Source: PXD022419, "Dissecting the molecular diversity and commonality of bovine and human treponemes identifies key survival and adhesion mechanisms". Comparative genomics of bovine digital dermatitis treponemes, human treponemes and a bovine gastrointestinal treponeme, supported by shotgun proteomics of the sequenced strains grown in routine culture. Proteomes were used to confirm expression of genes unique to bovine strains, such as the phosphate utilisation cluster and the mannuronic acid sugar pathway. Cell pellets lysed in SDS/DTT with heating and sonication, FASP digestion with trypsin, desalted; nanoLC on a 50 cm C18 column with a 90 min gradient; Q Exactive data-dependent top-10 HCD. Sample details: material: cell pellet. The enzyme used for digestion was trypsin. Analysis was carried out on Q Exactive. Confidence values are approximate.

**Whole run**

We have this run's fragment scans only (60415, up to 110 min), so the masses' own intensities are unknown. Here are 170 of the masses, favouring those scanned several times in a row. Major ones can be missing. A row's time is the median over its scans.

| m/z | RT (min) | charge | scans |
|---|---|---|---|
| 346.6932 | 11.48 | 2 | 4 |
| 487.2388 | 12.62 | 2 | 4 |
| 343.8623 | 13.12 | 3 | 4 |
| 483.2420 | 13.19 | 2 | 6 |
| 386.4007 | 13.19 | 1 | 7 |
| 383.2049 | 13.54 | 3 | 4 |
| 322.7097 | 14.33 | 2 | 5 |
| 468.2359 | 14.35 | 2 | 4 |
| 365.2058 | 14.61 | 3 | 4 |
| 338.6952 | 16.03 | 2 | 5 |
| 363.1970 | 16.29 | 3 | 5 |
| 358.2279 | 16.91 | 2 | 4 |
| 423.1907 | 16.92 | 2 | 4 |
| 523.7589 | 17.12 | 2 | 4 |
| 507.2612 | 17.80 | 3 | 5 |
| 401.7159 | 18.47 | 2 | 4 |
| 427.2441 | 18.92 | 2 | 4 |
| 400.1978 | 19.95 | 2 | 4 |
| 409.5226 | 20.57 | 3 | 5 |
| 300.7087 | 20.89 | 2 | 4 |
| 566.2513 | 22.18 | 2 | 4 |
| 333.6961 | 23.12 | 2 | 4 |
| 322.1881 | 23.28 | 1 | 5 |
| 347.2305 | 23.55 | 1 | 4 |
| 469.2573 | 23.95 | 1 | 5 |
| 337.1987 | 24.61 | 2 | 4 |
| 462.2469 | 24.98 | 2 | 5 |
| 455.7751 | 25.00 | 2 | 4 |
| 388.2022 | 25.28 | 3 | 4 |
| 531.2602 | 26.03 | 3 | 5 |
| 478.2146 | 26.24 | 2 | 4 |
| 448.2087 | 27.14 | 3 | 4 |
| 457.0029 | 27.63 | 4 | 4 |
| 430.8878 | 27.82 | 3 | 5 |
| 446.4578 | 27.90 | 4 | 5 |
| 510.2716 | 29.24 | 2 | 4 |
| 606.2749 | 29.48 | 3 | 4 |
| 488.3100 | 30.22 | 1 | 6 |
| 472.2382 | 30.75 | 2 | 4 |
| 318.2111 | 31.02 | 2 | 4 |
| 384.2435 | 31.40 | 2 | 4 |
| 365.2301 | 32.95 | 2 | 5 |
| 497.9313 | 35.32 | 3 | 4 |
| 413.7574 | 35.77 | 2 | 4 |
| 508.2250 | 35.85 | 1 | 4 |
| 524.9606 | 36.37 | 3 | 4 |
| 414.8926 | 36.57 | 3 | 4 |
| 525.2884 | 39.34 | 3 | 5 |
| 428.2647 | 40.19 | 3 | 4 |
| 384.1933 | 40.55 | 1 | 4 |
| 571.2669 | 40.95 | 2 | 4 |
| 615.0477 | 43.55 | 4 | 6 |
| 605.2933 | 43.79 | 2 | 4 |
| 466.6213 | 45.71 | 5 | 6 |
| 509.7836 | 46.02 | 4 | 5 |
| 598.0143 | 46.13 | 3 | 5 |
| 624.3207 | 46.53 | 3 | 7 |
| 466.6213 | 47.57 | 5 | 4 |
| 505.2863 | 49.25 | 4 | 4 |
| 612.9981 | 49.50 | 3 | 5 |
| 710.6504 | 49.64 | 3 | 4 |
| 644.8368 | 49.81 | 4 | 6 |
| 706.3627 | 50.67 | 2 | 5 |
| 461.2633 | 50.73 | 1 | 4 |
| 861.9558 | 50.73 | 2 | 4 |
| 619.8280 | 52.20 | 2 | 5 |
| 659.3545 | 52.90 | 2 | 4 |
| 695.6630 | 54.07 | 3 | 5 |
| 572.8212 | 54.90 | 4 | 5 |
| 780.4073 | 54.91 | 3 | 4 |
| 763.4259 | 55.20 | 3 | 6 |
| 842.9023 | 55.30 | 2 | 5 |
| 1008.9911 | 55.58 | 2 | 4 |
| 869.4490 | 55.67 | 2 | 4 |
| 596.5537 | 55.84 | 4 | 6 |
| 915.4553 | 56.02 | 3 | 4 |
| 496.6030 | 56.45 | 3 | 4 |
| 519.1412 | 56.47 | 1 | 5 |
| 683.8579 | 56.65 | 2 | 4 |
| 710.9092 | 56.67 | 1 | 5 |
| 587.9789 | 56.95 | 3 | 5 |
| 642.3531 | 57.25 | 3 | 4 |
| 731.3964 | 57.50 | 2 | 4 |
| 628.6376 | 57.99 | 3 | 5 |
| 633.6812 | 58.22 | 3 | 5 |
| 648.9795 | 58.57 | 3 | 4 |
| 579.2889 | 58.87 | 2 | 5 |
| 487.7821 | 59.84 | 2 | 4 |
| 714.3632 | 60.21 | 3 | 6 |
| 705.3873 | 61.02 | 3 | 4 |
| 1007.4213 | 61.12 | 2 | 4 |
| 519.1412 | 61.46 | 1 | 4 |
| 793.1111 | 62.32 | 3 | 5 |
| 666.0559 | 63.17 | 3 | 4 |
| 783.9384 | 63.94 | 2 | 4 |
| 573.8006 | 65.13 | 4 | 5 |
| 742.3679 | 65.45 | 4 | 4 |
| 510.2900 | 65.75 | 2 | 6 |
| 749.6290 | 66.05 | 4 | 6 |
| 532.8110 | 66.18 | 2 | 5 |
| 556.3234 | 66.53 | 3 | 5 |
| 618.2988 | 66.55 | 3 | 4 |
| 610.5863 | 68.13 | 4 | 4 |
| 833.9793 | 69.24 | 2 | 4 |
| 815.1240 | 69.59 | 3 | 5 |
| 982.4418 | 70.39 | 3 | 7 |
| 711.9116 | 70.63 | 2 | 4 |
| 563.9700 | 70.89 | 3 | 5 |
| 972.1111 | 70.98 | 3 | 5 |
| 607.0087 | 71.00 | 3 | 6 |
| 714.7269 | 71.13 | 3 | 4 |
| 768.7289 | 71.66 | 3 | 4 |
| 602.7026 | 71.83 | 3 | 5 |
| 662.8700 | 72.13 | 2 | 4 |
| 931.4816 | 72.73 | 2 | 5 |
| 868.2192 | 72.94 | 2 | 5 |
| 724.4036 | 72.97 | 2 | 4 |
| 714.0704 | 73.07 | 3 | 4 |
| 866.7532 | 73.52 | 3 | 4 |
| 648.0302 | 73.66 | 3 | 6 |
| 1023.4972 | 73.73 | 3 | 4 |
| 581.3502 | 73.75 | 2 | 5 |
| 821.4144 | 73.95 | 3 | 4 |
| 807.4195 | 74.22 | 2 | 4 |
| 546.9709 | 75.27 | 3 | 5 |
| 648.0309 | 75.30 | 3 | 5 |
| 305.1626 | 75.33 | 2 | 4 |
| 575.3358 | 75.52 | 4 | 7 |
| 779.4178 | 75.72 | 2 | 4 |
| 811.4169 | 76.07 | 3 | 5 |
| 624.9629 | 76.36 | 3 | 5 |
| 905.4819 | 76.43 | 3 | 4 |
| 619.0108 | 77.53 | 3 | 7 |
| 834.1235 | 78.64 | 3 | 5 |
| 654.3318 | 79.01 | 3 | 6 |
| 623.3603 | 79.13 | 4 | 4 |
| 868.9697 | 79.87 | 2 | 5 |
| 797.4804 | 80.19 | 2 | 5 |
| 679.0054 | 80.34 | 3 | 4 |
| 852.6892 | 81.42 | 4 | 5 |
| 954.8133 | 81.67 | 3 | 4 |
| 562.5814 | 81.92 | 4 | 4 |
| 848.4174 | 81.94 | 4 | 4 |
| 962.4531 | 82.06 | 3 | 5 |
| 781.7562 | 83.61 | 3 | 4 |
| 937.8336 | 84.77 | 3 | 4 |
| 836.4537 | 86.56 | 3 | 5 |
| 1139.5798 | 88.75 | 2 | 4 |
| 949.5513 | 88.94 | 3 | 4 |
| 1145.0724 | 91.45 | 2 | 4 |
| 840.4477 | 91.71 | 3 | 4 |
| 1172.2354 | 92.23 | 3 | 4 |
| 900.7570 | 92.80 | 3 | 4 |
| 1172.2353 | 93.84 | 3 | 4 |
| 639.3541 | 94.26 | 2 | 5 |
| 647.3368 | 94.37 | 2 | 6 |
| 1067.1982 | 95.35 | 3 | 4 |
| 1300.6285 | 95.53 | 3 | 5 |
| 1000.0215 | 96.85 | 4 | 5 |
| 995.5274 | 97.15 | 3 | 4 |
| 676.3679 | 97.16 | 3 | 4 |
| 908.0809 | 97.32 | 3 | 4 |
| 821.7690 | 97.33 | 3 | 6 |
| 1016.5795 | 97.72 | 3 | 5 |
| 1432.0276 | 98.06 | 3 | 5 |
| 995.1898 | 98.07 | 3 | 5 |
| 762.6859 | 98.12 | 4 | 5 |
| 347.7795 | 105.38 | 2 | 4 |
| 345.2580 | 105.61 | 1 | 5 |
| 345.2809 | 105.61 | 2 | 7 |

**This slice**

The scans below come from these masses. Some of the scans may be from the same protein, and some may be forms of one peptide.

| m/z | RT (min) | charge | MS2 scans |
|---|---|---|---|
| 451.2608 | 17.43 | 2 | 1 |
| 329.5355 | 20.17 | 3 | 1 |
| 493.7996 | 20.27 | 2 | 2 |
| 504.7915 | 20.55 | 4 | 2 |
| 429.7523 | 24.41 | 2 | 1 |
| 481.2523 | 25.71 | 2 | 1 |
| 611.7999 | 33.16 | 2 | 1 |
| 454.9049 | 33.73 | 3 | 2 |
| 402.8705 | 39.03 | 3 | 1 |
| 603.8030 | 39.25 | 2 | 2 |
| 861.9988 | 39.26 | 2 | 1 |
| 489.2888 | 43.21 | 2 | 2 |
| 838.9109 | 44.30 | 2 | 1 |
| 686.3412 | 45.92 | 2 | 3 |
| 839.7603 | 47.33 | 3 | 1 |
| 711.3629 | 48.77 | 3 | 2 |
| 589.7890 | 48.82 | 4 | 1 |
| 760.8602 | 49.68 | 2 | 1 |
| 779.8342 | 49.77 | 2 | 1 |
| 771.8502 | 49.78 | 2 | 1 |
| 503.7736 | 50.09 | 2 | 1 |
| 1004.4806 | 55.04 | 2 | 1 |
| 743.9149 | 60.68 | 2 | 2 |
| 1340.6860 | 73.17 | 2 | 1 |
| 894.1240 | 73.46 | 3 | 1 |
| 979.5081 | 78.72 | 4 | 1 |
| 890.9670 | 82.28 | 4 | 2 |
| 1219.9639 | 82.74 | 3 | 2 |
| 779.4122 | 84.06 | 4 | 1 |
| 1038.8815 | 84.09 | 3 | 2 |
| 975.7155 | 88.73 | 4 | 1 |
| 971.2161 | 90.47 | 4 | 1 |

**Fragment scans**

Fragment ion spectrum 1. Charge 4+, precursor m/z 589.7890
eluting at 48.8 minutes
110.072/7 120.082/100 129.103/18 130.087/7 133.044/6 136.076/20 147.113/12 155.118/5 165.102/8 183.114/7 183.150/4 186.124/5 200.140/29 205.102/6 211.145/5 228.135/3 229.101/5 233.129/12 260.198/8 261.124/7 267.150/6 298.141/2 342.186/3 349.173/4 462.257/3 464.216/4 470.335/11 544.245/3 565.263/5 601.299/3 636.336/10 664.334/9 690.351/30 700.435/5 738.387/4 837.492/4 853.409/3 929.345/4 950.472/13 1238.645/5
Possible identities:
#1 YGKDTVFFC[Carbamidomethyl]TNDAHTEPLLK	90%
Peak labels: 110.072 = immonium H, 120.082 = immonium F, 129.103 = y1-H2O, 130.087 = y1-NH3, 133.044 = immonium C(cam), 136.076 = immonium Y, 147.113 = y1, 183.150 = int. PL-CO, 186.124 = int. GK, 211.145 = int. PL, 260.198 = y2, 464.216 = b4, 470.335 = y4, 565.263 = b5, 636.336 = a6, 664.334 = b6, 700.435 = y6, 837.492 = y7, 1238.645 = y11
Probable co-eluting peptide: NLPYPMISDK [z=2] - 228.135 = b2, 349.173 = y3, 462.257 = y4, 690.351 = y6, 950.472 = y8

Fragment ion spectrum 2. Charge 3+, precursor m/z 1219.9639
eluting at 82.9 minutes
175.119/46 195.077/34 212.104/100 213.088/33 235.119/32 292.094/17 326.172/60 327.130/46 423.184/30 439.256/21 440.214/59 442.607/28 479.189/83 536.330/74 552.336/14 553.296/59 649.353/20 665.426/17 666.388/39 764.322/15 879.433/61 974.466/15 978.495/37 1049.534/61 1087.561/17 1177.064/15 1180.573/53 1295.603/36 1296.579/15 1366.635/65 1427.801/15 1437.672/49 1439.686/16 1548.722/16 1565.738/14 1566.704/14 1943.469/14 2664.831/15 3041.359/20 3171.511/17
Possible identities:
#1 NPDILLLVGEPHEDPLVIQQAADMAVNNDFITR	90%
Peak labels: 175.119 = y1, 195.077 = b2-NH3, 212.104 = b2, 213.088 = int. PD, 235.119 = int. PH, 326.172 = y5^2, 327.130 = b3, 423.184 = b4-NH3, 439.256 = int. PDIL, 440.214 = b4, 479.189 = int. PHED, 552.336 = int. PDILL, 553.296 = b5, 649.353 = b6-NH3, 665.426 = int. PDILLL, 666.388 = b6, 879.433 = y7, 978.495 = y8, 1049.534 = y9, 1180.573 = y10, 1295.603 = y11, 1366.635 = y12, 1437.672 = y13, 1548.722 = y14-NH3, 1565.738 = y14

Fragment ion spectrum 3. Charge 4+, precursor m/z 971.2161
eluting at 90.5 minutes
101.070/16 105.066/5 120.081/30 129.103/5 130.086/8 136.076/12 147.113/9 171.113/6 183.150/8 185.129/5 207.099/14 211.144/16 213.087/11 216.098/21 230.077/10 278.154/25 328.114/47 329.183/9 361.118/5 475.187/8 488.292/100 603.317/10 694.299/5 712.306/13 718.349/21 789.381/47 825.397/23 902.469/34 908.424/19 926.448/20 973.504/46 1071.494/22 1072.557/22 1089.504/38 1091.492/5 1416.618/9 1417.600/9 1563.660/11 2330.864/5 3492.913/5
Possible identities:
#1 DGGMITHITYPDDFMSQQETTISQIVALADDPLMK	99%
Peak labels: 101.070 = immonium Q, 120.081 = immonium F, 129.103 = y1-H2O, 130.086 = y1-NH3, 136.076 = immonium Y, 147.113 = y1, 171.113 = int. VA, 183.150 = int. PL-CO, 185.129 = int. AL, 211.144 = int. PL, 213.087 = int. PD, 216.098 = int. SQ, 230.077 = b3, 278.154 = y2, 328.114 = int. PDD, 329.183 = int. ISQ, 361.118 = b4, 488.292 = y4, 603.317 = y5, 694.299 = b7-H2O, 712.306 = b7, 718.349 = y6, 789.381 = y7, 825.397 = b8, 902.469 = y8, 908.424 = b9-H2O, 926.448 = b9, 973.504 = y9, 1071.494 = b10-H2O, 1072.557 = y10, 1089.504 = b10, 1416.618 = b13, 1563.660 = b14

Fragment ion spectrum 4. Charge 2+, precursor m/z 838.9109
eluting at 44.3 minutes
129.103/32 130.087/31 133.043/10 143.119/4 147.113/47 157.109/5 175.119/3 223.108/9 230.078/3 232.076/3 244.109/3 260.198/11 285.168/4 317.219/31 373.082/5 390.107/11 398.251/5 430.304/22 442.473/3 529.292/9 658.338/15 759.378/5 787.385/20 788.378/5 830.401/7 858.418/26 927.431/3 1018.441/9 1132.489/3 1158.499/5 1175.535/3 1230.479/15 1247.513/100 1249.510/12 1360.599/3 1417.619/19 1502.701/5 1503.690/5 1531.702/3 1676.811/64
Possible identities:
#1 RQIMEEAC[Carbamidomethyl]NDLGLK	99%
Peak labels: 129.103 = y1-H2O, 130.087 = y1-NH3, 133.043 = immonium C(cam), 147.113 = y1, 230.078 = int. ND, 232.076 = int. AC[Carbamidomethyl], 260.198 = y2, 285.168 = b2, 317.219 = y3, 390.107 = int. C[Carbamidomethyl]ND, 398.251 = b3, 430.304 = y4, 529.292 = b4, 658.338 = b5, 759.378 = a6, 787.385 = b6, 830.401 = precursor-NH3^2, 858.418 = b7, 1018.441 = b8, 1132.489 = b9, 1230.479 = b10-NH3, 1247.513 = b10, 1360.599 = b11, 1417.619 = b12, 1502.701 = y13-H2O, 1503.690 = y13-NH3, 1676.811 = precursor

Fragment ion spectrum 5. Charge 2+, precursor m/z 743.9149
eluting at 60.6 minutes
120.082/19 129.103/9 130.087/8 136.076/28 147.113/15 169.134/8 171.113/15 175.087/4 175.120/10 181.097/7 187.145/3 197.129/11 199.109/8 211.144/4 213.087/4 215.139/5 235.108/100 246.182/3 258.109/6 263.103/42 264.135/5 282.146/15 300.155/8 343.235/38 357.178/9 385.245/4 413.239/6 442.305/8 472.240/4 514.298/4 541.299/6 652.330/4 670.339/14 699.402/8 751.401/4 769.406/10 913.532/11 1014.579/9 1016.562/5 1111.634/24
Possible identities:
#1 DFLPTTIQEVPVK	99%
Peak labels: 120.082 = immonium F, 129.103 = y1-H2O, 130.087 = y1-NH3, 147.113 = y1, 169.134 = int. VP-CO, 171.113 = int. PT-CO, 181.097 = int. PT-H2O, 187.145 = int. TI-CO, 197.129 = int. VP, 199.109 = int. PT, 211.144 = int. LP, 215.139 = int. TI, 235.108 = a2, 246.182 = y2, 258.109 = int. QE, 263.103 = b2, 282.146 = int. PTT-H2O, 300.155 = int. PTT, 343.235 = y3, 357.178 = int. QEV, 413.239 = int. LPTT, 442.305 = y4, 472.240 = int. TIQE, 541.299 = int. PTTIQ, 670.339 = int. PTTIQE, 699.402 = y6, 913.532 = y8, 1014.579 = y9, 1111.634 = y10

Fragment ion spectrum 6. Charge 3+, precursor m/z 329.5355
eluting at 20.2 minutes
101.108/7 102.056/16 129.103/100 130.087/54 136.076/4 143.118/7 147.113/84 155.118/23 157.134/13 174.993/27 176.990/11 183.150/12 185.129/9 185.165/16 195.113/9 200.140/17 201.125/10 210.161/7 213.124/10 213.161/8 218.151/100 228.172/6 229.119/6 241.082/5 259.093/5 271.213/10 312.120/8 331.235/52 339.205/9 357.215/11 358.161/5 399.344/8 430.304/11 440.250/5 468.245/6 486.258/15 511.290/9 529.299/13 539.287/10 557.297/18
Possible identities:
#1 KVEEAVIAK	99%
Peak labels: 101.108 = a1, 102.056 = immonium E, 129.103 = y1-H2O, 130.087 = y1-NH3, 147.113 = y1, 157.134 = int. IA-CO, 185.129 = int. IA, 185.165 = int. VI-CO, 200.140 = y2-H2O, 201.125 = y2-NH3, 210.161 = b2-H2O, 213.161 = int. VI, 218.151 = y2, 228.172 = b2, 229.119 = int. VE, 241.082 = int. EE-H2O, 259.093 = int. EE, 331.235 = y3, 339.205 = b3-H2O, 357.215 = b3, 358.161 = int. VEE, 430.304 = y4, 468.245 = b4-H2O, 486.258 = b4, 529.299 = a5, 539.287 = b5-H2O, 557.297 = b5

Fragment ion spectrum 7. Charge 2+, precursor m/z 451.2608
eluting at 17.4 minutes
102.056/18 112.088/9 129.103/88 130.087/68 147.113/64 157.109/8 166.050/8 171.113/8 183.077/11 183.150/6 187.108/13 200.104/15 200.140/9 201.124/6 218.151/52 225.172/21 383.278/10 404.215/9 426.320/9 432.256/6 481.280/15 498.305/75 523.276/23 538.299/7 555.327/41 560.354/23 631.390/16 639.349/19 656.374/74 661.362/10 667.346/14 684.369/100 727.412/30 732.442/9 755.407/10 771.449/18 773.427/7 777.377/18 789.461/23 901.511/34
Possible identities:
#1 RIIDGEAK	99%
Peak labels: 102.056 = immonium E, 112.088 = immonium R-NH3, 129.103 = y1-H2O, 130.087 = y1-NH3, 147.113 = y1, 200.140 = y2-H2O, 201.124 = y2-NH3, 218.151 = y2, 383.278 = b3, 404.215 = y4, 481.280 = b4-NH3, 498.305 = b4, 538.299 = b5-NH3, 555.327 = b5, 656.374 = a6, 667.346 = b6-NH3, 684.369 = b6, 727.412 = a7, 755.407 = b7, 901.511 = precursor
Probable co-eluting peptide: IGTAGSLRK [z=2] - 171.113 = b2, 560.354 = y5, 631.390 = y6, 732.442 = y7, 789.461 = y8

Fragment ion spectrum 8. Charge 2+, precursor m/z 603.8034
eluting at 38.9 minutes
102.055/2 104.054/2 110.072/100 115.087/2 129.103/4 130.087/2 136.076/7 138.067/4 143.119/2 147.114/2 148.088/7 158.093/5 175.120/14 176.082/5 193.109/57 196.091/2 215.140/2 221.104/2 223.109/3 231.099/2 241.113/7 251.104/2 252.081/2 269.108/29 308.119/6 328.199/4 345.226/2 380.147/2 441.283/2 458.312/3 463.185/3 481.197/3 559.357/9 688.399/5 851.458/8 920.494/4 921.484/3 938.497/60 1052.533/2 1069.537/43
Possible identities:
#1 HMSYETLGLR	99%
Peak labels: 102.055 = immonium E, 104.054 = immonium M, 110.072 = immonium H, 136.076 = immonium Y, 158.093 = y1-NH3, 175.120 = y1, 215.140 = int. TL, 223.109 = int. SY-CO, 231.099 = int. ET, 241.113 = a2, 251.104 = int. SY, 269.108 = b2, 328.199 = y3-NH3, 345.226 = y3, 380.147 = int. SYE, 441.283 = y4-NH3, 458.312 = y4, 481.197 = int. SYET, 559.357 = y5, 688.399 = y6, 851.458 = y7, 920.494 = y8-H2O, 938.497 = y8, 1069.537 = y9

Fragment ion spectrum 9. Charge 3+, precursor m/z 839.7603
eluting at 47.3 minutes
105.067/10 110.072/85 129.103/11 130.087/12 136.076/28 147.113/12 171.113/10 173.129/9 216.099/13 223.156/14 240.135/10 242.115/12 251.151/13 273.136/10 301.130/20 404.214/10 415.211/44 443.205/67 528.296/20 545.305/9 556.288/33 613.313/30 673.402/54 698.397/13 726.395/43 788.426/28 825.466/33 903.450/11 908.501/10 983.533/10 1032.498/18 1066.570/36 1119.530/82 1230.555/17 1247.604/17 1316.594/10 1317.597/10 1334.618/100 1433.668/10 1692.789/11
Possible identities:
#1 AAYHIGIVTGTVSQSEDDLRGAEK	99%
Peak labels: 110.072 = immonium H, 129.103 = y1-H2O, 130.087 = y1-NH3, 136.076 = immonium Y, 147.113 = y1, 171.113 = int. IG, 216.099 = int. SQ, 223.156 = int. HI-CO, 251.151 = int. HI, 273.136 = int. YH-CO, 301.130 = int. YH, 404.214 = y4, 415.211 = a4, 443.205 = b4, 528.296 = a5, 556.288 = b5, 613.313 = b6, 673.402 = y6, 698.397 = a7, 726.395 = b7, 788.426 = y7, 825.466 = b8, 903.450 = y8, 908.501 = b9-H2O, 983.533 = b10, 1032.498 = y9, 1066.570 = b11-H2O, 1119.530 = y10, 1230.555 = y11-NH3, 1317.597 = y12-NH3, 1334.618 = y12, 1692.789 = y16

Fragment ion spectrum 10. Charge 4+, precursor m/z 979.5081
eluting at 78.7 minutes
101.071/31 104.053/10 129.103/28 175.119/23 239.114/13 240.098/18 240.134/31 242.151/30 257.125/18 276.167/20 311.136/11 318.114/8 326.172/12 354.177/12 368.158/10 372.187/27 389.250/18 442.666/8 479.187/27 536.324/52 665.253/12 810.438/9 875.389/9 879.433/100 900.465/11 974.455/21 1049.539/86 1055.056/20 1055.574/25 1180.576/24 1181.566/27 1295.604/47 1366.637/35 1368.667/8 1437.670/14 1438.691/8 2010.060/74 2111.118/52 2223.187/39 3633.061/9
Relative to scan 2, this peptide measures about 257.13 Da heavier. Shared peaks include scan 2's y1, y5^2, y7, y9, y10, y11, y12 and y13. Moved by the same mass: that scan's b5 to 810.438 (b7 here).
Possible identities:
#1 EKNPDILLLVGEPHEDPLVIQQAADMAVNNDFITR	90%
Peak labels: 101.071 = immonium Q, 104.053 = immonium M, 175.119 = y1, 240.134 = b2-H2O, 242.151 = int. IQ, 257.125 = int. QQ, 276.167 = y2, 318.114 = int. ADM, 326.172 = y5^2, 354.177 = b3-H2O, 372.187 = b3, 389.250 = y3, 479.187 = int. PHED, 536.324 = y4, 810.438 = b7, 879.433 = y7, 900.465 = b16^2, 1049.539 = y9, 1055.056 = b19^2, 1180.576 = y10, 1295.604 = y11, 1366.637 = y12, 1437.670 = y13, 2010.060 = b18

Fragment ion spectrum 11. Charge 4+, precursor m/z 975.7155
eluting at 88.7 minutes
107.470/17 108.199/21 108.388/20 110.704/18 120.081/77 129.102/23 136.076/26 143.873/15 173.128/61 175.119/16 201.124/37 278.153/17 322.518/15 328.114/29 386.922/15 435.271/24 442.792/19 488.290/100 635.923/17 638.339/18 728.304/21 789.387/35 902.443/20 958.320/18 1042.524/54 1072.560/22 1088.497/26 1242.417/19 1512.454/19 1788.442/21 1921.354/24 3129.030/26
Possible identities:
#1 DGGM[Oxidation]ITHITYPDDFMSQQETTISQIVALADDPLMK at M+2	35%
#2 DGGMITH[Oxidation]ITYPDDFMSQQETTISQIVALADDPLMK at M+2	20%
Peak labels under the best match: 120.081 = immonium F, 129.102 = y1-H2O, 136.076 = immonium Y, 278.153 = y2, 328.114 = int. PDD, 488.290 = y4, 728.304 = b7, 789.387 = y7, 1042.524 = y19-NH3^2

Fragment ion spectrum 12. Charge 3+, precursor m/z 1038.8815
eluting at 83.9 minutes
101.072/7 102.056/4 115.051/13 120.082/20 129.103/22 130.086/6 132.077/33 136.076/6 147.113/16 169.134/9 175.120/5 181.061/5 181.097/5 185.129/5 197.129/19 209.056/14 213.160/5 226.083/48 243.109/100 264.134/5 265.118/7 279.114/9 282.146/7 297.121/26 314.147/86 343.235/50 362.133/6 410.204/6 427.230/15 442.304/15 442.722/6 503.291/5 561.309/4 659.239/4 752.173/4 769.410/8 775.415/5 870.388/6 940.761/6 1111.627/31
Relative to scan 5, this peptide measures about 1627.81 Da heavier. Recurring here: that scan's y1, y3 and y4.
Possible identities:
#1 NQALVFMDTYIFGKDFLPTTIQEVPVK	90%
Peak labels: 101.072 = immonium Q, 102.056 = immonium E, 120.082 = immonium F, 129.103 = y1-H2O, 130.086 = y1-NH3, 136.076 = immonium Y, 147.113 = y1, 169.134 = int. VP-CO, 185.129 = int. AL, 197.129 = int. VP, 213.160 = int. LV, 226.083 = b2-NH3, 243.109 = b2, 265.118 = int. TY, 297.121 = b3-NH3, 314.147 = b3, 343.235 = y3, 410.204 = b4-NH3, 427.230 = b4, 442.304 = y4

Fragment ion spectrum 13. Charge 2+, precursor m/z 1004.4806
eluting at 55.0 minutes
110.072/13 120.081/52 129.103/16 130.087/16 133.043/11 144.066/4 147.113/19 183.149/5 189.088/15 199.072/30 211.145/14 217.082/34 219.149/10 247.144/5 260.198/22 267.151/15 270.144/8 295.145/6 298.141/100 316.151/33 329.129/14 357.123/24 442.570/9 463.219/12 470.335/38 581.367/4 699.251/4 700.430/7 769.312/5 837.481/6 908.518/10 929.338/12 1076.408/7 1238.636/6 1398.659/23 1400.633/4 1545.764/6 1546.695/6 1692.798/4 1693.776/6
Compared with scan 1, the neutral mass is about 348.18 Da lighter. Shared peaks include that scan's y1, y2, y4, y6, y7 and y11. Shifted by that mass: scan 1's b5 to 217.082 (b2 here), b6 to 316.151 (b3 here).
Possible identities:
#1 DTVFFC[Carbamidomethyl]TNDAHTEPLLK	99%
Peak labels: 110.072 = immonium H, 120.081 = immonium F, 129.103 = y1-H2O, 130.087 = y1-NH3, 133.043 = immonium C(cam), 147.113 = y1, 183.149 = int. PL-CO, 189.088 = a2, 199.072 = b2-H2O, 211.145 = int. PL, 217.082 = b2, 219.149 = int. VF-CO, 247.144 = int. VF, 260.198 = y2, 267.151 = int. FF-CO, 295.145 = int. FF, 298.141 = b3-H2O, 316.151 = b3, 463.219 = b4, 470.335 = y4, 581.367 = y5-H2O, 700.430 = y6, 837.481 = y7, 908.518 = y8, 1238.636 = y11, 1398.659 = y12, 1692.798 = y14

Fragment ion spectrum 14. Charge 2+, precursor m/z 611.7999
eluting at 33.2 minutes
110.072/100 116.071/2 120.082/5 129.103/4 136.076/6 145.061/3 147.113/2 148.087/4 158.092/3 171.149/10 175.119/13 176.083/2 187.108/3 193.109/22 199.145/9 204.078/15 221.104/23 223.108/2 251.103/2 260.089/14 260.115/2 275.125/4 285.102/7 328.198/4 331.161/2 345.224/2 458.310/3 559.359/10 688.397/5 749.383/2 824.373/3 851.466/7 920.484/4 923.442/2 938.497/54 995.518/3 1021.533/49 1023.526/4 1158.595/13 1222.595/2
Relative to scan 8, this peptide measures about 15.99 Da heavier. Recurring here: that scan's y1, y3, y4, y5, y6, y7 and y8. Shifted by that mass: scan 8's b2 to 285.102.
Possible identities:
#1 HM[Oxidation]SYETLGLR	99%
Peak labels: 110.072 = immonium H, 136.076 = immonium Y, 158.092 = y1-NH3, 175.119 = y1, 221.104 = b2-CH4SO, 223.108 = int. SY-CO, 251.103 = int. SY, 285.102 = b2, 328.198 = y3-NH3, 345.224 = y3, 458.310 = y4, 559.359 = y5, 688.397 = y6, 851.466 = y7, 920.484 = y8-H2O, 938.497 = y8, 1021.533 = y9-CH4SO, 1222.595 = precursor

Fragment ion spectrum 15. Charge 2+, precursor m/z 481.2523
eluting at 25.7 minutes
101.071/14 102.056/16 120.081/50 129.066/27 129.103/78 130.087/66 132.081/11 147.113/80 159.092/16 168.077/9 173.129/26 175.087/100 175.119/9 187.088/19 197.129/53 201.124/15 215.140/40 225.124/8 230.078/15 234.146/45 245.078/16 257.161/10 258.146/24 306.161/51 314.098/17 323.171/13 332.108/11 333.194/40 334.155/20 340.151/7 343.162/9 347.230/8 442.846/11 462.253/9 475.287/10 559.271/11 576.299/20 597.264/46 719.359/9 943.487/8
Possible identities:
#1 QGSLNDLSK	99%
Peak labels: 101.071 = a1, 129.103 = y1-H2O, 130.087 = y1-NH3, 147.113 = y1, 168.077 = b2-H2O, 234.146 = y2, 258.146 = int. GSL, 343.162 = int. LND, 347.230 = y3, 462.253 = y4, 559.271 = y5-NH3, 576.299 = y5, 597.264 = b6-H2O

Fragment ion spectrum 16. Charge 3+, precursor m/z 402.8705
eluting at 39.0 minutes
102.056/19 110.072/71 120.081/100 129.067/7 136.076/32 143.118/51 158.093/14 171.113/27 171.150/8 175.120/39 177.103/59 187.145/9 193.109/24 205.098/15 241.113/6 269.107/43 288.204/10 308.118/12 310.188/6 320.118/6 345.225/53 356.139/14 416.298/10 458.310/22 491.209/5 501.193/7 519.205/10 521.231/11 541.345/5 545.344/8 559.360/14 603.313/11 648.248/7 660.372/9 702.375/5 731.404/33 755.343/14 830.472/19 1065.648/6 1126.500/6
Same neutral mass as scan 8, at another charge and at about the same time. The peaks in common include scan 8's b2, y1, y3, y4 and y5.
Possible identities:
#1 HMSYETLGLR	99%
Peak labels: 102.056 = immonium E, 110.072 = immonium H, 136.076 = immonium Y, 143.118 = int. LG-CO, 158.093 = y1-NH3, 171.113 = int. LG, 175.120 = y1, 241.113 = a2, 269.107 = b2, 288.204 = y2, 345.225 = y3, 356.139 = b3, 458.310 = y4, 491.209 = a4, 501.193 = b4-H2O, 519.205 = b4, 541.345 = y5-H2O, 559.360 = y5, 648.248 = b5

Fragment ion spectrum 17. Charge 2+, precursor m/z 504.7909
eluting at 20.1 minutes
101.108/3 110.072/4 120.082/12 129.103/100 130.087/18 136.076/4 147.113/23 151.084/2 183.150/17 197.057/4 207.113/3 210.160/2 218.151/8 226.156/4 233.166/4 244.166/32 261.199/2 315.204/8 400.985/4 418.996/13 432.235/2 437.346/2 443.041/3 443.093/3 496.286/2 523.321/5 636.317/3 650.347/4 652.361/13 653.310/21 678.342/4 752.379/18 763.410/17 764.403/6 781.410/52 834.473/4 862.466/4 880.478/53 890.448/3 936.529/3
Possible identities:
#1 KVEEAVIAK with a sodium ion in place of a proton (+21.982 Da); the site is not settled	90%
Peak labels: 101.108 = a1, 129.103 = y1-H2O, 130.087 = y1-NH3, 147.113 = y1, 210.160 = b2-H2O, 218.151 = y2, 650.347 = a6, 652.361 = y6, 678.342 = b6, 781.410 = y7, 834.473 = a8, 862.466 = b8, 880.478 = y8

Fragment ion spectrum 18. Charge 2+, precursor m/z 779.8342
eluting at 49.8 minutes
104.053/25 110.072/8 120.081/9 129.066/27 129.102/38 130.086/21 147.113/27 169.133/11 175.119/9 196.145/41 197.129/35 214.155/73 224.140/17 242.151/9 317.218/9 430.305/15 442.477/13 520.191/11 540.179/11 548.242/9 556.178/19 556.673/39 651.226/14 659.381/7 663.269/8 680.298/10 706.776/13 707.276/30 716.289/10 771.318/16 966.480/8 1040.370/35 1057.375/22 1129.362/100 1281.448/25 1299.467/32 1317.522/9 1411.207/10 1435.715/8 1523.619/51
Relative to scan 4, this peptide measures about 118.15 Da lighter. Shared peaks include scan 4's y1, y3 and y4. Moved by the same mass: scan 4's b5 to 540.179 (b4 here), b10 to 1129.362 (b9 here), b12 to 1299.467 (b11 here).
Possible identities:
#1 QIMEEAC[Carbamidomethyl]NDLGLK, carrying a calcium ion in place of two protons (+37.947 Da) at an undetermined site	90%
Peak labels: 104.053 = immonium M, 129.102 = y1-H2O, 130.086 = y1-NH3, 147.113 = y1, 214.155 = a2, 224.140 = b2-H2O, 242.151 = b2, 317.218 = y3, 430.305 = y4, 540.179 = b4, 659.381 = y6, 771.318 = precursor-NH3^2, 1129.362 = b9, 1281.448 = b11-H2O, 1299.467 = b11, 1317.522 = y11

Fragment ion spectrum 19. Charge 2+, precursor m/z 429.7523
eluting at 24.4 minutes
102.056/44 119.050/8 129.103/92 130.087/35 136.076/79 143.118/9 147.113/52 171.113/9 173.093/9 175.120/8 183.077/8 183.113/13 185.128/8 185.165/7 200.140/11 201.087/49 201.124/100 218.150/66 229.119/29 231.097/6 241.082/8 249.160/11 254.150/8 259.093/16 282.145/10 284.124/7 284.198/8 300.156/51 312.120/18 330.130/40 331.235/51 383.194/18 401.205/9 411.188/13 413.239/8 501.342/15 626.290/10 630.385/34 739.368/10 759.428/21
Against scan 6, this peptide measures about 128.09 Da lighter. Shared peaks include that scan's y1, y2 and y3. Shifted by that mass: that scan's b3 to 229.119 (b2 here).
Possible identities:
#1 VEEAVIAK	99%
Peak labels: 102.056 = immonium E, 129.103 = y1-H2O, 130.087 = y1-NH3, 143.118 = int. AV-CO, 147.113 = y1, 171.113 = int. AV, 173.093 = int. EA-CO, 183.077 = int. EA-H2O, 185.128 = int. IA, 200.140 = y2-H2O, 201.087 = int. EA, 201.124 = a2, 218.150 = y2, 229.119 = b2, 231.097 = int. EE-CO, 241.082 = int. EE-H2O, 259.093 = int. EE, 282.145 = int. EAV-H2O, 284.198 = int. AVI, 300.156 = int. EAV, 312.120 = int. EEA-H2O, 330.130 = int. EEA, 331.235 = y3, 411.188 = b4-H2O, 413.239 = int. EAVI, 501.342 = y5, 630.385 = y6, 759.428 = y7

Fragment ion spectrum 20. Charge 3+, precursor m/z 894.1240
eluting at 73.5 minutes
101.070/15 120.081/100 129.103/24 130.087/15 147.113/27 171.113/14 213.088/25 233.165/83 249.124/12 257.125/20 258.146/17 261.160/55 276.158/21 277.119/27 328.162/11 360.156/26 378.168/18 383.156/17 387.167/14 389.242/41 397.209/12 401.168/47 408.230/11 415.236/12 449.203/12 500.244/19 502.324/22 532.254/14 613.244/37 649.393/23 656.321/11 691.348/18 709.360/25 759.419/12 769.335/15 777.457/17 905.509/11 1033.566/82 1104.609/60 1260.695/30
Possible identities:
#1 FIFETAPDPTSDVGVAGAQQFILEK	99%
Peak labels: 101.070 = immonium Q, 120.081 = immonium F, 129.103 = y1-H2O, 130.087 = y1-NH3, 147.113 = y1, 171.113 = int. VA, 213.088 = int. PD, 233.165 = a2, 249.124 = int. FE-CO, 257.125 = int. QQ, 258.146 = y2-H2O, 261.160 = b2, 276.158 = y2, 277.119 = int. FE, 328.162 = int. AQQ, 360.156 = int. FET-H2O, 378.168 = int. FET, 389.242 = y3, 401.168 = int. DPTS, 408.230 = b3, 449.203 = int. FETA, 502.324 = y4, 613.244 = int. PDPTSD, 649.393 = y5, 691.348 = b6-H2O, 709.360 = b6, 777.457 = y6, 905.509 = y7, 1033.566 = y9, 1104.609 = y10, 1260.695 = y12

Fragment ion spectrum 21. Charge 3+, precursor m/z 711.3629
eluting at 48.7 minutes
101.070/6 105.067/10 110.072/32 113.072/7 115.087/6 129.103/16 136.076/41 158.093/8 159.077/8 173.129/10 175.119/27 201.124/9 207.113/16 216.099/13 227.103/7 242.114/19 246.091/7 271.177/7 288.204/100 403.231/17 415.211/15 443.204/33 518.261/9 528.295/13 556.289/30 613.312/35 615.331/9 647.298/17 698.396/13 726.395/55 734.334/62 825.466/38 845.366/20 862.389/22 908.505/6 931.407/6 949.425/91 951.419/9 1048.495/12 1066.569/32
Compared with scan 9, this peptide measures about 385.19 Da lighter. Recurring here: that scan's b4, b5, b6, b7 and b8. Moved by the same mass: scan 9's y6 to 288.204 (y2 here), y7 to 403.231 (y3 here), y8 to 518.261 (y4 here), y9 to 647.298 (y5 here), y10 to 734.334 (y6 here).
Possible identities:
#1 AAYHIGIVTGTVSQSEDDLR	99%
Peak labels: 101.070 = immonium Q, 110.072 = immonium H, 115.087 = a2, 136.076 = immonium Y, 158.093 = y1-NH3, 159.077 = int. TG, 173.129 = int. VT-CO, 175.119 = y1, 201.124 = int. VT, 216.099 = int. SQ, 271.177 = y2-NH3, 288.204 = y2, 403.231 = y3, 415.211 = a4, 443.204 = b4, 518.261 = y4, 528.295 = a5, 556.289 = b5, 613.312 = b6, 647.298 = y5, 698.396 = a7, 726.395 = b7, 734.334 = y6, 825.466 = b8, 845.366 = y7-NH3, 862.389 = y7, 908.505 = b9-H2O, 931.407 = y8-H2O, 949.425 = y8, 1048.495 = y9, 1066.569 = b11-H2O

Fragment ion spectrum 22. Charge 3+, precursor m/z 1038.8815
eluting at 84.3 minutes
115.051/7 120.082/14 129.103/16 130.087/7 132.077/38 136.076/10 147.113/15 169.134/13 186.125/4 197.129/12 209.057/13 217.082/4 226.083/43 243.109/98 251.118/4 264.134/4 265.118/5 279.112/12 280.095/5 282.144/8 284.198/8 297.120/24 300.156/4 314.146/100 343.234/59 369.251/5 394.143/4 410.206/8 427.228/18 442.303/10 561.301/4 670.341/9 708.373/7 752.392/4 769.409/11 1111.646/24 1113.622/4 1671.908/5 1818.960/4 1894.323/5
Same precursor as scan 12 and at about the same time. Shared peaks include that scan's b2, b3, b4, y1, y3 and y4.
Possible identities:
#1 NQALVFMDTYIFGKDFLPTTIQEVPVK	90%
Peak labels: 120.082 = immonium F, 129.103 = y1-H2O, 130.087 = y1-NH3, 136.076 = immonium Y, 147.113 = y1, 169.134 = int. VP-CO, 186.125 = int. GK, 197.129 = int. VP, 217.082 = int. DT, 226.083 = b2-NH3, 243.109 = b2, 265.118 = int. TY, 282.144 = int. PTT-H2O, 284.198 = int. ALV, 297.120 = b3-NH3, 300.156 = int. PTT, 314.146 = b3, 343.234 = y3, 394.143 = int. FMD, 410.206 = b4-NH3, 427.228 = b4, 442.303 = y4, 670.341 = int. PTTIQE, 1111.646 = y10

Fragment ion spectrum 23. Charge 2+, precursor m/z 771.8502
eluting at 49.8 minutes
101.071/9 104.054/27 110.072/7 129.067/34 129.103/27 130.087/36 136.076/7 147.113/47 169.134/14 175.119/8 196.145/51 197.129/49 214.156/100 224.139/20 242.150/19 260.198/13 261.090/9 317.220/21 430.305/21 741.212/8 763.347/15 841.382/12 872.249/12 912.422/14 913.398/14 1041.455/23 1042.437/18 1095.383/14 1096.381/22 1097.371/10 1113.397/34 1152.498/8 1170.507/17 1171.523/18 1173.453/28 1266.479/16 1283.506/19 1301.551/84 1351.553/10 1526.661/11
Against scan 18, this peptide measures about 15.97 Da lighter. The peaks in common include scan 18's b2, y1, y3 and y4. Moved by the same mass: that scan's b9 to 1113.397, b11 to 1283.506, y11 to 1301.551.
Possible identities:
#1 QIMEEAC[Carbamidomethyl]NDLGLK plus a sodium ion in place of a proton (+21.982 Da), site not determined	90%
Peak labels: 101.071 = a1, 104.054 = immonium M, 129.103 = y1-H2O, 130.087 = y1-NH3, 147.113 = y1, 214.156 = a2, 224.139 = b2-H2O, 242.150 = b2, 260.198 = y2, 261.090 = int. ME, 317.220 = y3, 430.305 = y4, 763.347 = precursor-NH3^2, 841.382 = y7, 912.422 = y8, 1041.455 = y9, 1095.383 = b9-H2O, 1096.381 = b9-NH3, 1113.397 = b9, 1152.498 = y10-H2O, 1170.507 = y10, 1266.479 = b11-NH3, 1283.506 = b11, 1301.551 = y11

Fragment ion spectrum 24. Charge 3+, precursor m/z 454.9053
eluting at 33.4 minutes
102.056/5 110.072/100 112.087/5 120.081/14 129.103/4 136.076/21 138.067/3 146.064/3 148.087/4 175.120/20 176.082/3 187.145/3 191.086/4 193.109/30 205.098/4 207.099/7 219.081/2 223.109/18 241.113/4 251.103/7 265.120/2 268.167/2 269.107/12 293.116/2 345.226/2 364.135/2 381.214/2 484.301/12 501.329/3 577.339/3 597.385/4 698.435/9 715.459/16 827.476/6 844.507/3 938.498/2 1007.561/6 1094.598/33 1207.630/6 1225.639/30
Compared with scan 8, this peptide measures about 156.10 Da heavier. Recurring here: scan 8's b2 and y1. Shifted by that mass: that scan's y3 to 501.329 (y4 here), y5 to 715.459 (y6 here), y6 to 844.507 (y7 here), y7 to 1007.561 (y8 here), y8 to 1094.598 (y9 here).
Possible identities:
#1 HMSYETLGLRR	99%
Peak labels: 102.056 = immonium E, 110.072 = immonium H, 112.087 = immonium R-NH3, 136.076 = immonium Y, 175.120 = y1, 191.086 = int. MS-CO, 219.081 = int. MS, 241.113 = a2, 251.103 = b4-H2O^2, 265.120 = int. YE-CO, 269.107 = b2, 293.116 = int. YE, 484.301 = y4-NH3, 501.329 = y4, 597.385 = y5-NH3, 698.435 = y6-NH3, 715.459 = y6, 827.476 = y7-NH3, 844.507 = y7, 1007.561 = y8, 1094.598 = y9, 1207.630 = y10-H2O, 1225.639 = y10

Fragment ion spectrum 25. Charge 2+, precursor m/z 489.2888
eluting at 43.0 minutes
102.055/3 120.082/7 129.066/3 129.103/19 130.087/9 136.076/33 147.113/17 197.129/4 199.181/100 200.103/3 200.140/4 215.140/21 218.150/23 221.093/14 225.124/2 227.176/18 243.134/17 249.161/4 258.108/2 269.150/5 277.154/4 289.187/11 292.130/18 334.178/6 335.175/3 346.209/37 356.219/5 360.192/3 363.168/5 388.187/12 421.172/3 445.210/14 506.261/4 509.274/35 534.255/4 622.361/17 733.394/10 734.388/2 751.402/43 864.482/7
Possible identities:
#1 LIELYGAAK	99%
Peak labels: 102.055 = immonium E, 129.066 = int. GA, 129.103 = y1-H2O, 130.087 = y1-NH3, 136.076 = immonium Y, 147.113 = y1, 199.181 = a2, 200.103 = int. GAA, 200.140 = y2-H2O, 215.140 = int. IE-CO, 218.150 = y2, 221.093 = int. YG, 225.124 = int. IE-H2O, 227.176 = b2, 243.134 = int. IE, 249.161 = int. LY-CO, 277.154 = int. LY, 289.187 = y3, 292.130 = int. YGA, 334.178 = int. LYG, 346.209 = y4, 356.219 = b3, 363.168 = int. YGAA, 509.274 = y5, 622.361 = y6, 733.394 = y7-H2O, 751.402 = y7, 864.482 = y8

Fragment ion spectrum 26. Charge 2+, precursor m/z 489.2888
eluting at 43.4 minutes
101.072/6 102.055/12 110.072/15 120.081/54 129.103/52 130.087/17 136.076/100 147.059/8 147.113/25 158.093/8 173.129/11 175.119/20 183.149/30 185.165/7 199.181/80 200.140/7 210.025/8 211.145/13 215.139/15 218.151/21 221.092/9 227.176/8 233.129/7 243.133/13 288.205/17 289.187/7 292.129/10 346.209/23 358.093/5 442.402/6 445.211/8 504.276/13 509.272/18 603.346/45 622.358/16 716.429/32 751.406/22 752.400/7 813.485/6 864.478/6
Same precursor as scan 25 and at about the same time. The peaks in common include scan 25's y1, y2, y3, y4, y5, y6, y7 and y8.
Possible identities:
#1 LIELYGAAK	99%
Peak labels: 102.055 = immonium E, 129.103 = y1-H2O, 130.087 = y1-NH3, 136.076 = immonium Y, 147.113 = y1, 199.181 = a2, 200.140 = y2-H2O, 215.139 = int. IE-CO, 218.151 = y2, 221.092 = int. YG, 227.176 = b2, 243.133 = int. IE, 289.187 = y3, 292.129 = int. YGA, 346.209 = y4, 509.272 = y5, 622.358 = y6, 751.406 = y7, 864.478 = y8
Probable co-eluting peptide: YPLVSEIR [z=2] - 175.119 = y1, 288.205 = y2, 504.276 = y4, 603.346 = y5, 716.429 = y6, 813.485 = y7

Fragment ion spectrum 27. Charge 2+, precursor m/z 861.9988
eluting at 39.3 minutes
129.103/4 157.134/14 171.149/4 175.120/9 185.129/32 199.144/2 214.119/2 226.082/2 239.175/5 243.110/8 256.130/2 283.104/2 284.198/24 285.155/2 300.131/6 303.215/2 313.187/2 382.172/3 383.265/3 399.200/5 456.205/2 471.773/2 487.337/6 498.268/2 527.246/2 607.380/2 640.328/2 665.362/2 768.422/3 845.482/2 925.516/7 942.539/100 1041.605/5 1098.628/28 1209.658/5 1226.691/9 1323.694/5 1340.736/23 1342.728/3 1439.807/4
Possible identities:
#1 AIVVNQGVPGTAEALKR	99%
Peak labels: 157.134 = a2, 171.149 = int. VV-CO, 175.120 = y1, 185.129 = b2, 199.144 = int. VV, 214.119 = int. VN, 243.110 = int. NQ, 256.130 = int. PGT, 284.198 = b3, 285.155 = int. QGV, 300.131 = int. NQG, 303.215 = y2, 313.187 = int. VVN, 383.265 = b4, 399.200 = int. VNQG, 471.773 = y9^2, 487.337 = y4, 527.246 = int. PGTAEA, 665.362 = b7-NH3, 845.482 = y8, 925.516 = y9-NH3, 942.539 = y9, 1041.605 = y10, 1098.628 = y11, 1209.658 = y12-NH3, 1226.691 = y12, 1323.694 = y13-NH3, 1340.736 = y13, 1439.807 = y14

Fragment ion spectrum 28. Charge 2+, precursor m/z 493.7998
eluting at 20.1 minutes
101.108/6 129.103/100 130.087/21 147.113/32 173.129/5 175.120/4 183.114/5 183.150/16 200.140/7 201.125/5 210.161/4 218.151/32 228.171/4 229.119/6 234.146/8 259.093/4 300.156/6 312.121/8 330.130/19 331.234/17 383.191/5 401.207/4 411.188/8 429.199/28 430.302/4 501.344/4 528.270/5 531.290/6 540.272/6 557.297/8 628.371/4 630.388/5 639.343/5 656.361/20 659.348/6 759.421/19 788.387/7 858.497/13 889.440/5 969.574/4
The same neutral mass as scan 6, at another charge and at about the same time. Shared peaks include that scan's b2, b5, y1, y2, y3 and y4.
Possible identities:
#1 KVEEAVIAK	99%
Peak labels: 101.108 = a1, 129.103 = y1-H2O, 130.087 = y1-NH3, 147.113 = y1, 200.140 = y2-H2O, 201.125 = y2-NH3, 210.161 = b2-H2O, 218.151 = y2, 228.171 = b2, 229.119 = int. VE, 259.093 = int. EE, 300.156 = int. EAV, 312.121 = int. EEA-H2O, 330.130 = int. EEA, 331.234 = y3, 429.199 = int. VEEA, 430.302 = y4, 501.344 = y5, 540.272 = b5-NH3, 557.297 = b5, 628.371 = a6, 630.388 = y6, 639.343 = b6-NH3, 656.361 = b6, 759.421 = y7, 858.497 = y8

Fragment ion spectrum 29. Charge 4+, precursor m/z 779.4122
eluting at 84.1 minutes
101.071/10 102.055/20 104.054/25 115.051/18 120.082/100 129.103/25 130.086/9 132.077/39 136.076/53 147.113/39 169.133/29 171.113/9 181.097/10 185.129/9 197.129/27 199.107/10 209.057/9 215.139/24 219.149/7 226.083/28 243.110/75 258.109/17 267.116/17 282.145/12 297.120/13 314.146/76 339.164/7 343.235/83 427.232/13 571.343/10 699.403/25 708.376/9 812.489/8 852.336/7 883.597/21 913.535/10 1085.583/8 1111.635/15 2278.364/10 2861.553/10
The same neutral mass as scan 12, at another charge and at about the same time. Recurring here: scan 12's b2, b3, b4, y1 and y3.
Possible identities:
#1 NQALVFMDTYIFGKDFLPTTIQEVPVK	90%
Peak labels: 101.071 = immonium Q, 102.055 = immonium E, 104.054 = immonium M, 120.082 = immonium F, 129.103 = y1-H2O, 130.086 = y1-NH3, 136.076 = immonium Y, 147.113 = y1, 169.133 = int. VP-CO, 171.113 = int. PT-CO, 181.097 = int. PT-H2O, 185.129 = int. AL, 197.129 = int. VP, 199.107 = int. PT, 215.139 = int. TI, 226.083 = b2-NH3, 243.110 = b2, 258.109 = int. QE, 297.120 = b3-NH3, 314.146 = b3, 343.235 = y3, 427.232 = b4, 571.343 = y5, 699.403 = y6, 812.489 = y7, 913.535 = y8, 1111.635 = y10

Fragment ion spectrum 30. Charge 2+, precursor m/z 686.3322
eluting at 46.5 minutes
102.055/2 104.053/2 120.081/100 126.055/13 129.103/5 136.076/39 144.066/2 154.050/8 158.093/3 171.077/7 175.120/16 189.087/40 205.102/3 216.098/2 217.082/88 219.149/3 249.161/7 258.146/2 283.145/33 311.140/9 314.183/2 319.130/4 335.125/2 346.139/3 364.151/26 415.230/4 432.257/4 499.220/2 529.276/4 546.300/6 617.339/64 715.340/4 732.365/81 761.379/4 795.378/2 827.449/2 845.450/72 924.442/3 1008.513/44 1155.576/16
Possible identities:
#1 SEFYIDANTGVR	99%
Peak labels: 102.055 = immonium E, 120.081 = immonium F, 136.076 = immonium Y, 158.093 = y1-NH3, 175.120 = y1, 189.087 = a2, 216.098 = int. NT, 217.082 = b2, 258.146 = int. TGV, 283.145 = int. FY-CO, 311.140 = int. FY, 314.183 = y3-NH3, 346.139 = b3-H2O, 364.151 = b3, 415.230 = y4-NH3, 432.257 = y4, 529.276 = y5-NH3, 546.300 = y5, 617.339 = y6, 715.340 = y7-NH3, 732.365 = y7, 845.450 = y8, 1008.513 = y9, 1155.576 = y10

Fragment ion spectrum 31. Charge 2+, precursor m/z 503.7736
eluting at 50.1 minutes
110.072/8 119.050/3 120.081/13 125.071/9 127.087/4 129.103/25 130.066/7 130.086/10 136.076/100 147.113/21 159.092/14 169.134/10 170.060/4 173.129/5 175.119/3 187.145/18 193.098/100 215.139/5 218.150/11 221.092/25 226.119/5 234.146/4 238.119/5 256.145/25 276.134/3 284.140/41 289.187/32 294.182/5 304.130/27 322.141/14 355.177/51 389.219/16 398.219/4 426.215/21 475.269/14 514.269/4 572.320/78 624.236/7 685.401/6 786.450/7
Possible identities:
#1 GYTIPWAAK	99%
Peak labels: 129.103 = y1-H2O, 130.086 = y1-NH3, 136.076 = immonium Y, 147.113 = y1, 159.092 = immonium W, 187.145 = int. TI-CO, 193.098 = a2, 215.139 = int. TI, 218.150 = y2, 221.092 = b2, 256.145 = int. PW-CO, 284.140 = int. PW, 289.187 = y3, 304.130 = b3-H2O, 322.141 = b3, 355.177 = int. PWA, 426.215 = int. PWAA, 475.269 = y4, 514.269 = b5-H2O, 572.320 = y5, 685.401 = y6, 786.450 = y7

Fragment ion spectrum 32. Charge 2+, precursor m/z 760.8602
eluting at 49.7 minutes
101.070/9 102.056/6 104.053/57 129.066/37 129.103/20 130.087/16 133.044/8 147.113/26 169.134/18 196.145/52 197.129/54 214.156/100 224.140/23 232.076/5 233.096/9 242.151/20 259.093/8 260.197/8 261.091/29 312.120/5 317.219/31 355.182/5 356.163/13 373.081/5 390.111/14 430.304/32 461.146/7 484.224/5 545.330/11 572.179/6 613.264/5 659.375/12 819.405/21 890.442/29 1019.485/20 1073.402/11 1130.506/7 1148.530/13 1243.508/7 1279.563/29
Relative to scan 23, the neutral mass is about 21.98 Da lighter. The peaks in common include that scan's b2, y1, y2, y3 and y4. Shifted by that mass: that scan's y7 to 819.405, y8 to 890.442, y9 to 1019.485, y10 to 1148.530, y11 to 1279.563.
Possible identities:
#1 QIMEEAC[Carbamidomethyl]NDLGLK	99%
Peak labels: 101.070 = a1, 102.056 = immonium E, 104.053 = immonium M, 129.103 = y1-H2O, 130.087 = y1-NH3, 133.044 = immonium C(cam), 147.113 = y1, 214.156 = a2, 224.140 = b2-H2O, 232.076 = int. AC[Carbamidomethyl], 233.096 = int. ME-CO, 242.151 = b2, 259.093 = int. EE, 260.197 = y2, 261.091 = int. ME, 317.219 = y3, 355.182 = b3-H2O, 356.163 = b3-NH3, 390.111 = int. C[Carbamidomethyl]ND, 430.304 = y4, 461.146 = int. AC[Carbamidomethyl]ND, 484.224 = b4-H2O, 545.330 = y5, 613.264 = b5-H2O, 659.375 = y6, 819.405 = y7, 890.442 = y8, 1019.485 = y9, 1073.402 = b9-H2O, 1148.530 = y10, 1243.508 = b11-H2O, 1279.563 = y11

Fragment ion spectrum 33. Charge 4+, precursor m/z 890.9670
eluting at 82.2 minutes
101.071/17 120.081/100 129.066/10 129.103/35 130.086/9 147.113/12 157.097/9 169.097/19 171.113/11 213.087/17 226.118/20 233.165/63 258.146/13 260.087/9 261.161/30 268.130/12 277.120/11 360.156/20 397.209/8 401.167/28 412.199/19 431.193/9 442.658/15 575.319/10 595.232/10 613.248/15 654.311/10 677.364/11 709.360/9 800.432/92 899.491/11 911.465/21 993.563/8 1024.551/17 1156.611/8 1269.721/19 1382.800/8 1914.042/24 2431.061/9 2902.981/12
Compared with scan 20, this peptide measures about 880.49 Da heavier. Shared peaks include that scan's b2, b6 and y1. Moved by the same mass: scan 20's y3 to 1269.721 (y10 here), y4 to 1382.800 (y11 here), y9 to 1914.042 (y16 here).
Possible identities:
#1 FIFETAPDPTSDVGVAGAQQFILEKVPQWIEK	90%
Peak labels: 101.071 = immonium Q, 120.081 = immonium F, 129.066 = int. AG, 129.103 = y1-H2O, 130.086 = y1-NH3, 147.113 = y1, 157.097 = int. VG, 169.097 = int. AP, 171.113 = int. VA, 213.087 = int. PD, 226.118 = int. PQ, 233.165 = a2, 258.146 = y2-H2O, 261.161 = b2, 277.120 = int. FE, 401.167 = int. DPTS, 412.199 = int. PQW, 575.319 = y4, 613.248 = int. PDPTSD, 709.360 = b6, 800.432 = y6, 899.491 = y7, 1269.721 = y10, 1382.800 = y11, 1914.042 = y16

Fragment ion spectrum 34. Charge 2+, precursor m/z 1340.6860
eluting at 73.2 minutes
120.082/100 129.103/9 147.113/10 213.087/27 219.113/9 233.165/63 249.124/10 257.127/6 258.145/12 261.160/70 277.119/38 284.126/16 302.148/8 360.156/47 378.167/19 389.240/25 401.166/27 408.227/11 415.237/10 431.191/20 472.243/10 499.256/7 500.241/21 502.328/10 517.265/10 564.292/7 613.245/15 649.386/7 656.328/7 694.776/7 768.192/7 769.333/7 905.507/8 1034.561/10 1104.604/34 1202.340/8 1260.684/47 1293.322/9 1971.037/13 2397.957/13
Same neutral mass as scan 20, at another charge and at about the same time. Recurring here: that scan's b3, y1, y3, y4, y5, y7, y10 and y12.
Possible identities:
#1 FIFETAPDPTSDVGVAGAQQFILEK	90%
Peak labels: 120.082 = immonium F, 129.103 = y1-H2O, 147.113 = y1, 213.087 = int. PD, 233.165 = a2, 249.124 = int. FE-CO, 257.127 = int. QQ, 258.145 = y2-H2O, 261.160 = b2, 277.119 = int. FE, 284.126 = int. APD, 360.156 = int. FET-H2O, 378.167 = int. FET, 389.240 = y3, 401.166 = int. DPTS, 408.227 = b3, 502.328 = y4, 613.245 = int. PDPTSD, 649.386 = y5, 905.507 = y7, 1104.604 = y10, 1260.684 = y12

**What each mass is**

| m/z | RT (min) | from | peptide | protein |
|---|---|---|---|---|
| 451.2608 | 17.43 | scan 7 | RIIDGEAK | DUF3798 domain-containing protein (A0A0B7GZD5) |
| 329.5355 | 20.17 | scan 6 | KVEEAVIAK | DUF3798 domain-containing protein (A0A0B7GZD5) |
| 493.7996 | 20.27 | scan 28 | KVEEAVIAK | DUF3798 domain-containing protein (A0A0B7GZD5) |
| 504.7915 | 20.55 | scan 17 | KVEEAVIAK + a sodium ion in place of a proton (+21.982 Da) (site open) | DUF3798 domain-containing protein (A0A0B7GZD5) |
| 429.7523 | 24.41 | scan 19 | VEEAVIAK | DUF3798 domain-containing protein (A0A0B7GZD5) |
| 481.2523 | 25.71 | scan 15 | QGSLNDLSK | DUF3798 domain-containing protein (A0A0B7GZD5) |
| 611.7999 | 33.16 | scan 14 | HM[Oxidation]SYETLGLR | DUF3798 domain-containing protein (A0A0B7GZD5) |
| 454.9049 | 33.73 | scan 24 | HMSYETLGLRR | DUF3798 domain-containing protein (A0A0B7GZD5) |
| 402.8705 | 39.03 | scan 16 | HMSYETLGLR | DUF3798 domain-containing protein (A0A0B7GZD5) |
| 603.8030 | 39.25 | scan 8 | HMSYETLGLR | DUF3798 domain-containing protein (A0A0B7GZD5) |
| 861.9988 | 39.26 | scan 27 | AIVVNQGVPGTAEALKR | DUF3798 domain-containing protein (A0A0B7GZD5) |
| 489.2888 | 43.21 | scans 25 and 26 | LIELYGAAK | DUF3798 domain-containing protein (A0A0B7GZD5) |
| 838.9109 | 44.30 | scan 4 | RQIMEEAC[Carbamidomethyl]NDLGLK | DUF3798 domain-containing protein (A0A0B7GZD5) |
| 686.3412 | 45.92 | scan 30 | SEFYIDANTGVR | DUF3798 domain-containing protein (A0A0B7GZD5) |
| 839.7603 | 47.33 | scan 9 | AAYHIGIVTGTVSQSEDDLRGAEK | DUF3798 domain-containing protein (A0A0B7GZD5) |
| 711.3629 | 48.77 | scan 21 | AAYHIGIVTGTVSQSEDDLR | DUF3798 domain-containing protein (A0A0B7GZD5) |
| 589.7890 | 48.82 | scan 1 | YGKDTVFFC[Carbamidomethyl]TNDAHTEPLLK | DUF3798 domain-containing protein (A0A0B7GZD5) |
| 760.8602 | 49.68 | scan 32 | QIMEEAC[Carbamidomethyl]NDLGLK | DUF3798 domain-containing protein (A0A0B7GZD5) |
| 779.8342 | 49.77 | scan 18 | QIMEEAC[Carbamidomethyl]NDLGLK + a calcium ion in place of two protons (+37.947 Da) (site open) | DUF3798 domain-containing protein (A0A0B7GZD5) |
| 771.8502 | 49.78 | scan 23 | QIMEEAC[Carbamidomethyl]NDLGLK + a sodium ion in place of a proton (+21.982 Da) (site open) | DUF3798 domain-containing protein (A0A0B7GZD5) |
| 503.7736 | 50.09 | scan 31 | GYTIPWAAK | DUF3798 domain-containing protein (A0A0B7GZD5) |
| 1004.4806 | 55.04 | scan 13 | DTVFFC[Carbamidomethyl]TNDAHTEPLLK | DUF3798 domain-containing protein (A0A0B7GZD5) |
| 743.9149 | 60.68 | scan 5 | DFLPTTIQEVPVK | DUF3798 domain-containing protein (A0A0B7GZD5) |
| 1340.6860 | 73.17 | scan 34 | FIFETAPDPTSDVGVAGAQQFILEK | DUF3798 domain-containing protein (A0A0B7GZD5) |
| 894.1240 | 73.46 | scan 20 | FIFETAPDPTSDVGVAGAQQFILEK | DUF3798 domain-containing protein (A0A0B7GZD5) |
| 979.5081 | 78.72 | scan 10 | EKNPDILLLVGEPHEDPLVIQQAADMAVNNDFITR | DUF3798 domain-containing protein (A0A0B7GZD5) |
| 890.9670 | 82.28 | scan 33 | FIFETAPDPTSDVGVAGAQQFILEKVPQWIEK | DUF3798 domain-containing protein (A0A0B7GZD5) |
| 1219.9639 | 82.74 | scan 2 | NPDILLLVGEPHEDPLVIQQAADMAVNNDFITR | DUF3798 domain-containing protein (A0A0B7GZD5) |
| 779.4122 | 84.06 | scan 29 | NQALVFMDTYIFGKDFLPTTIQEVPVK | DUF3798 domain-containing protein (A0A0B7GZD5) |
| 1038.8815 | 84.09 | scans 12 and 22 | NQALVFMDTYIFGKDFLPTTIQEVPVK | DUF3798 domain-containing protein (A0A0B7GZD5) |
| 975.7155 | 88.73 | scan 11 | DGGM[Oxidation]ITHITYPDDFMSQQETTISQIVALADDPLMK at M+2 (only a guess) | DUF3798 domain-containing protein (A0A0B7GZD5), if the peptide is right |
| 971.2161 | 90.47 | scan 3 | DGGMITHITYPDDFMSQQETTISQIVALADDPLMK | DUF3798 domain-containing protein (A0A0B7GZD5) |

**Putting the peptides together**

- Scans 1, 2, 3, 4, 5, 6, 7, 8, 9, 10, 12, 13, 14, 15, 16, 17, 18, 19, 20, 21, 22, 23, 24, 25, 26, 27, 28, 29, 30, 31, 32, 33 and 34: 23 peptides of DUF3798 domain-containing protein (FUT82_04205, A0A0B7GZD5, Treponema phagedenis). These scans cover residues 39-123, 126-169, 184-259, 301-309, 336-352, 365-376 and 379-405 of its 413 residues. Scan 11 may belong here too.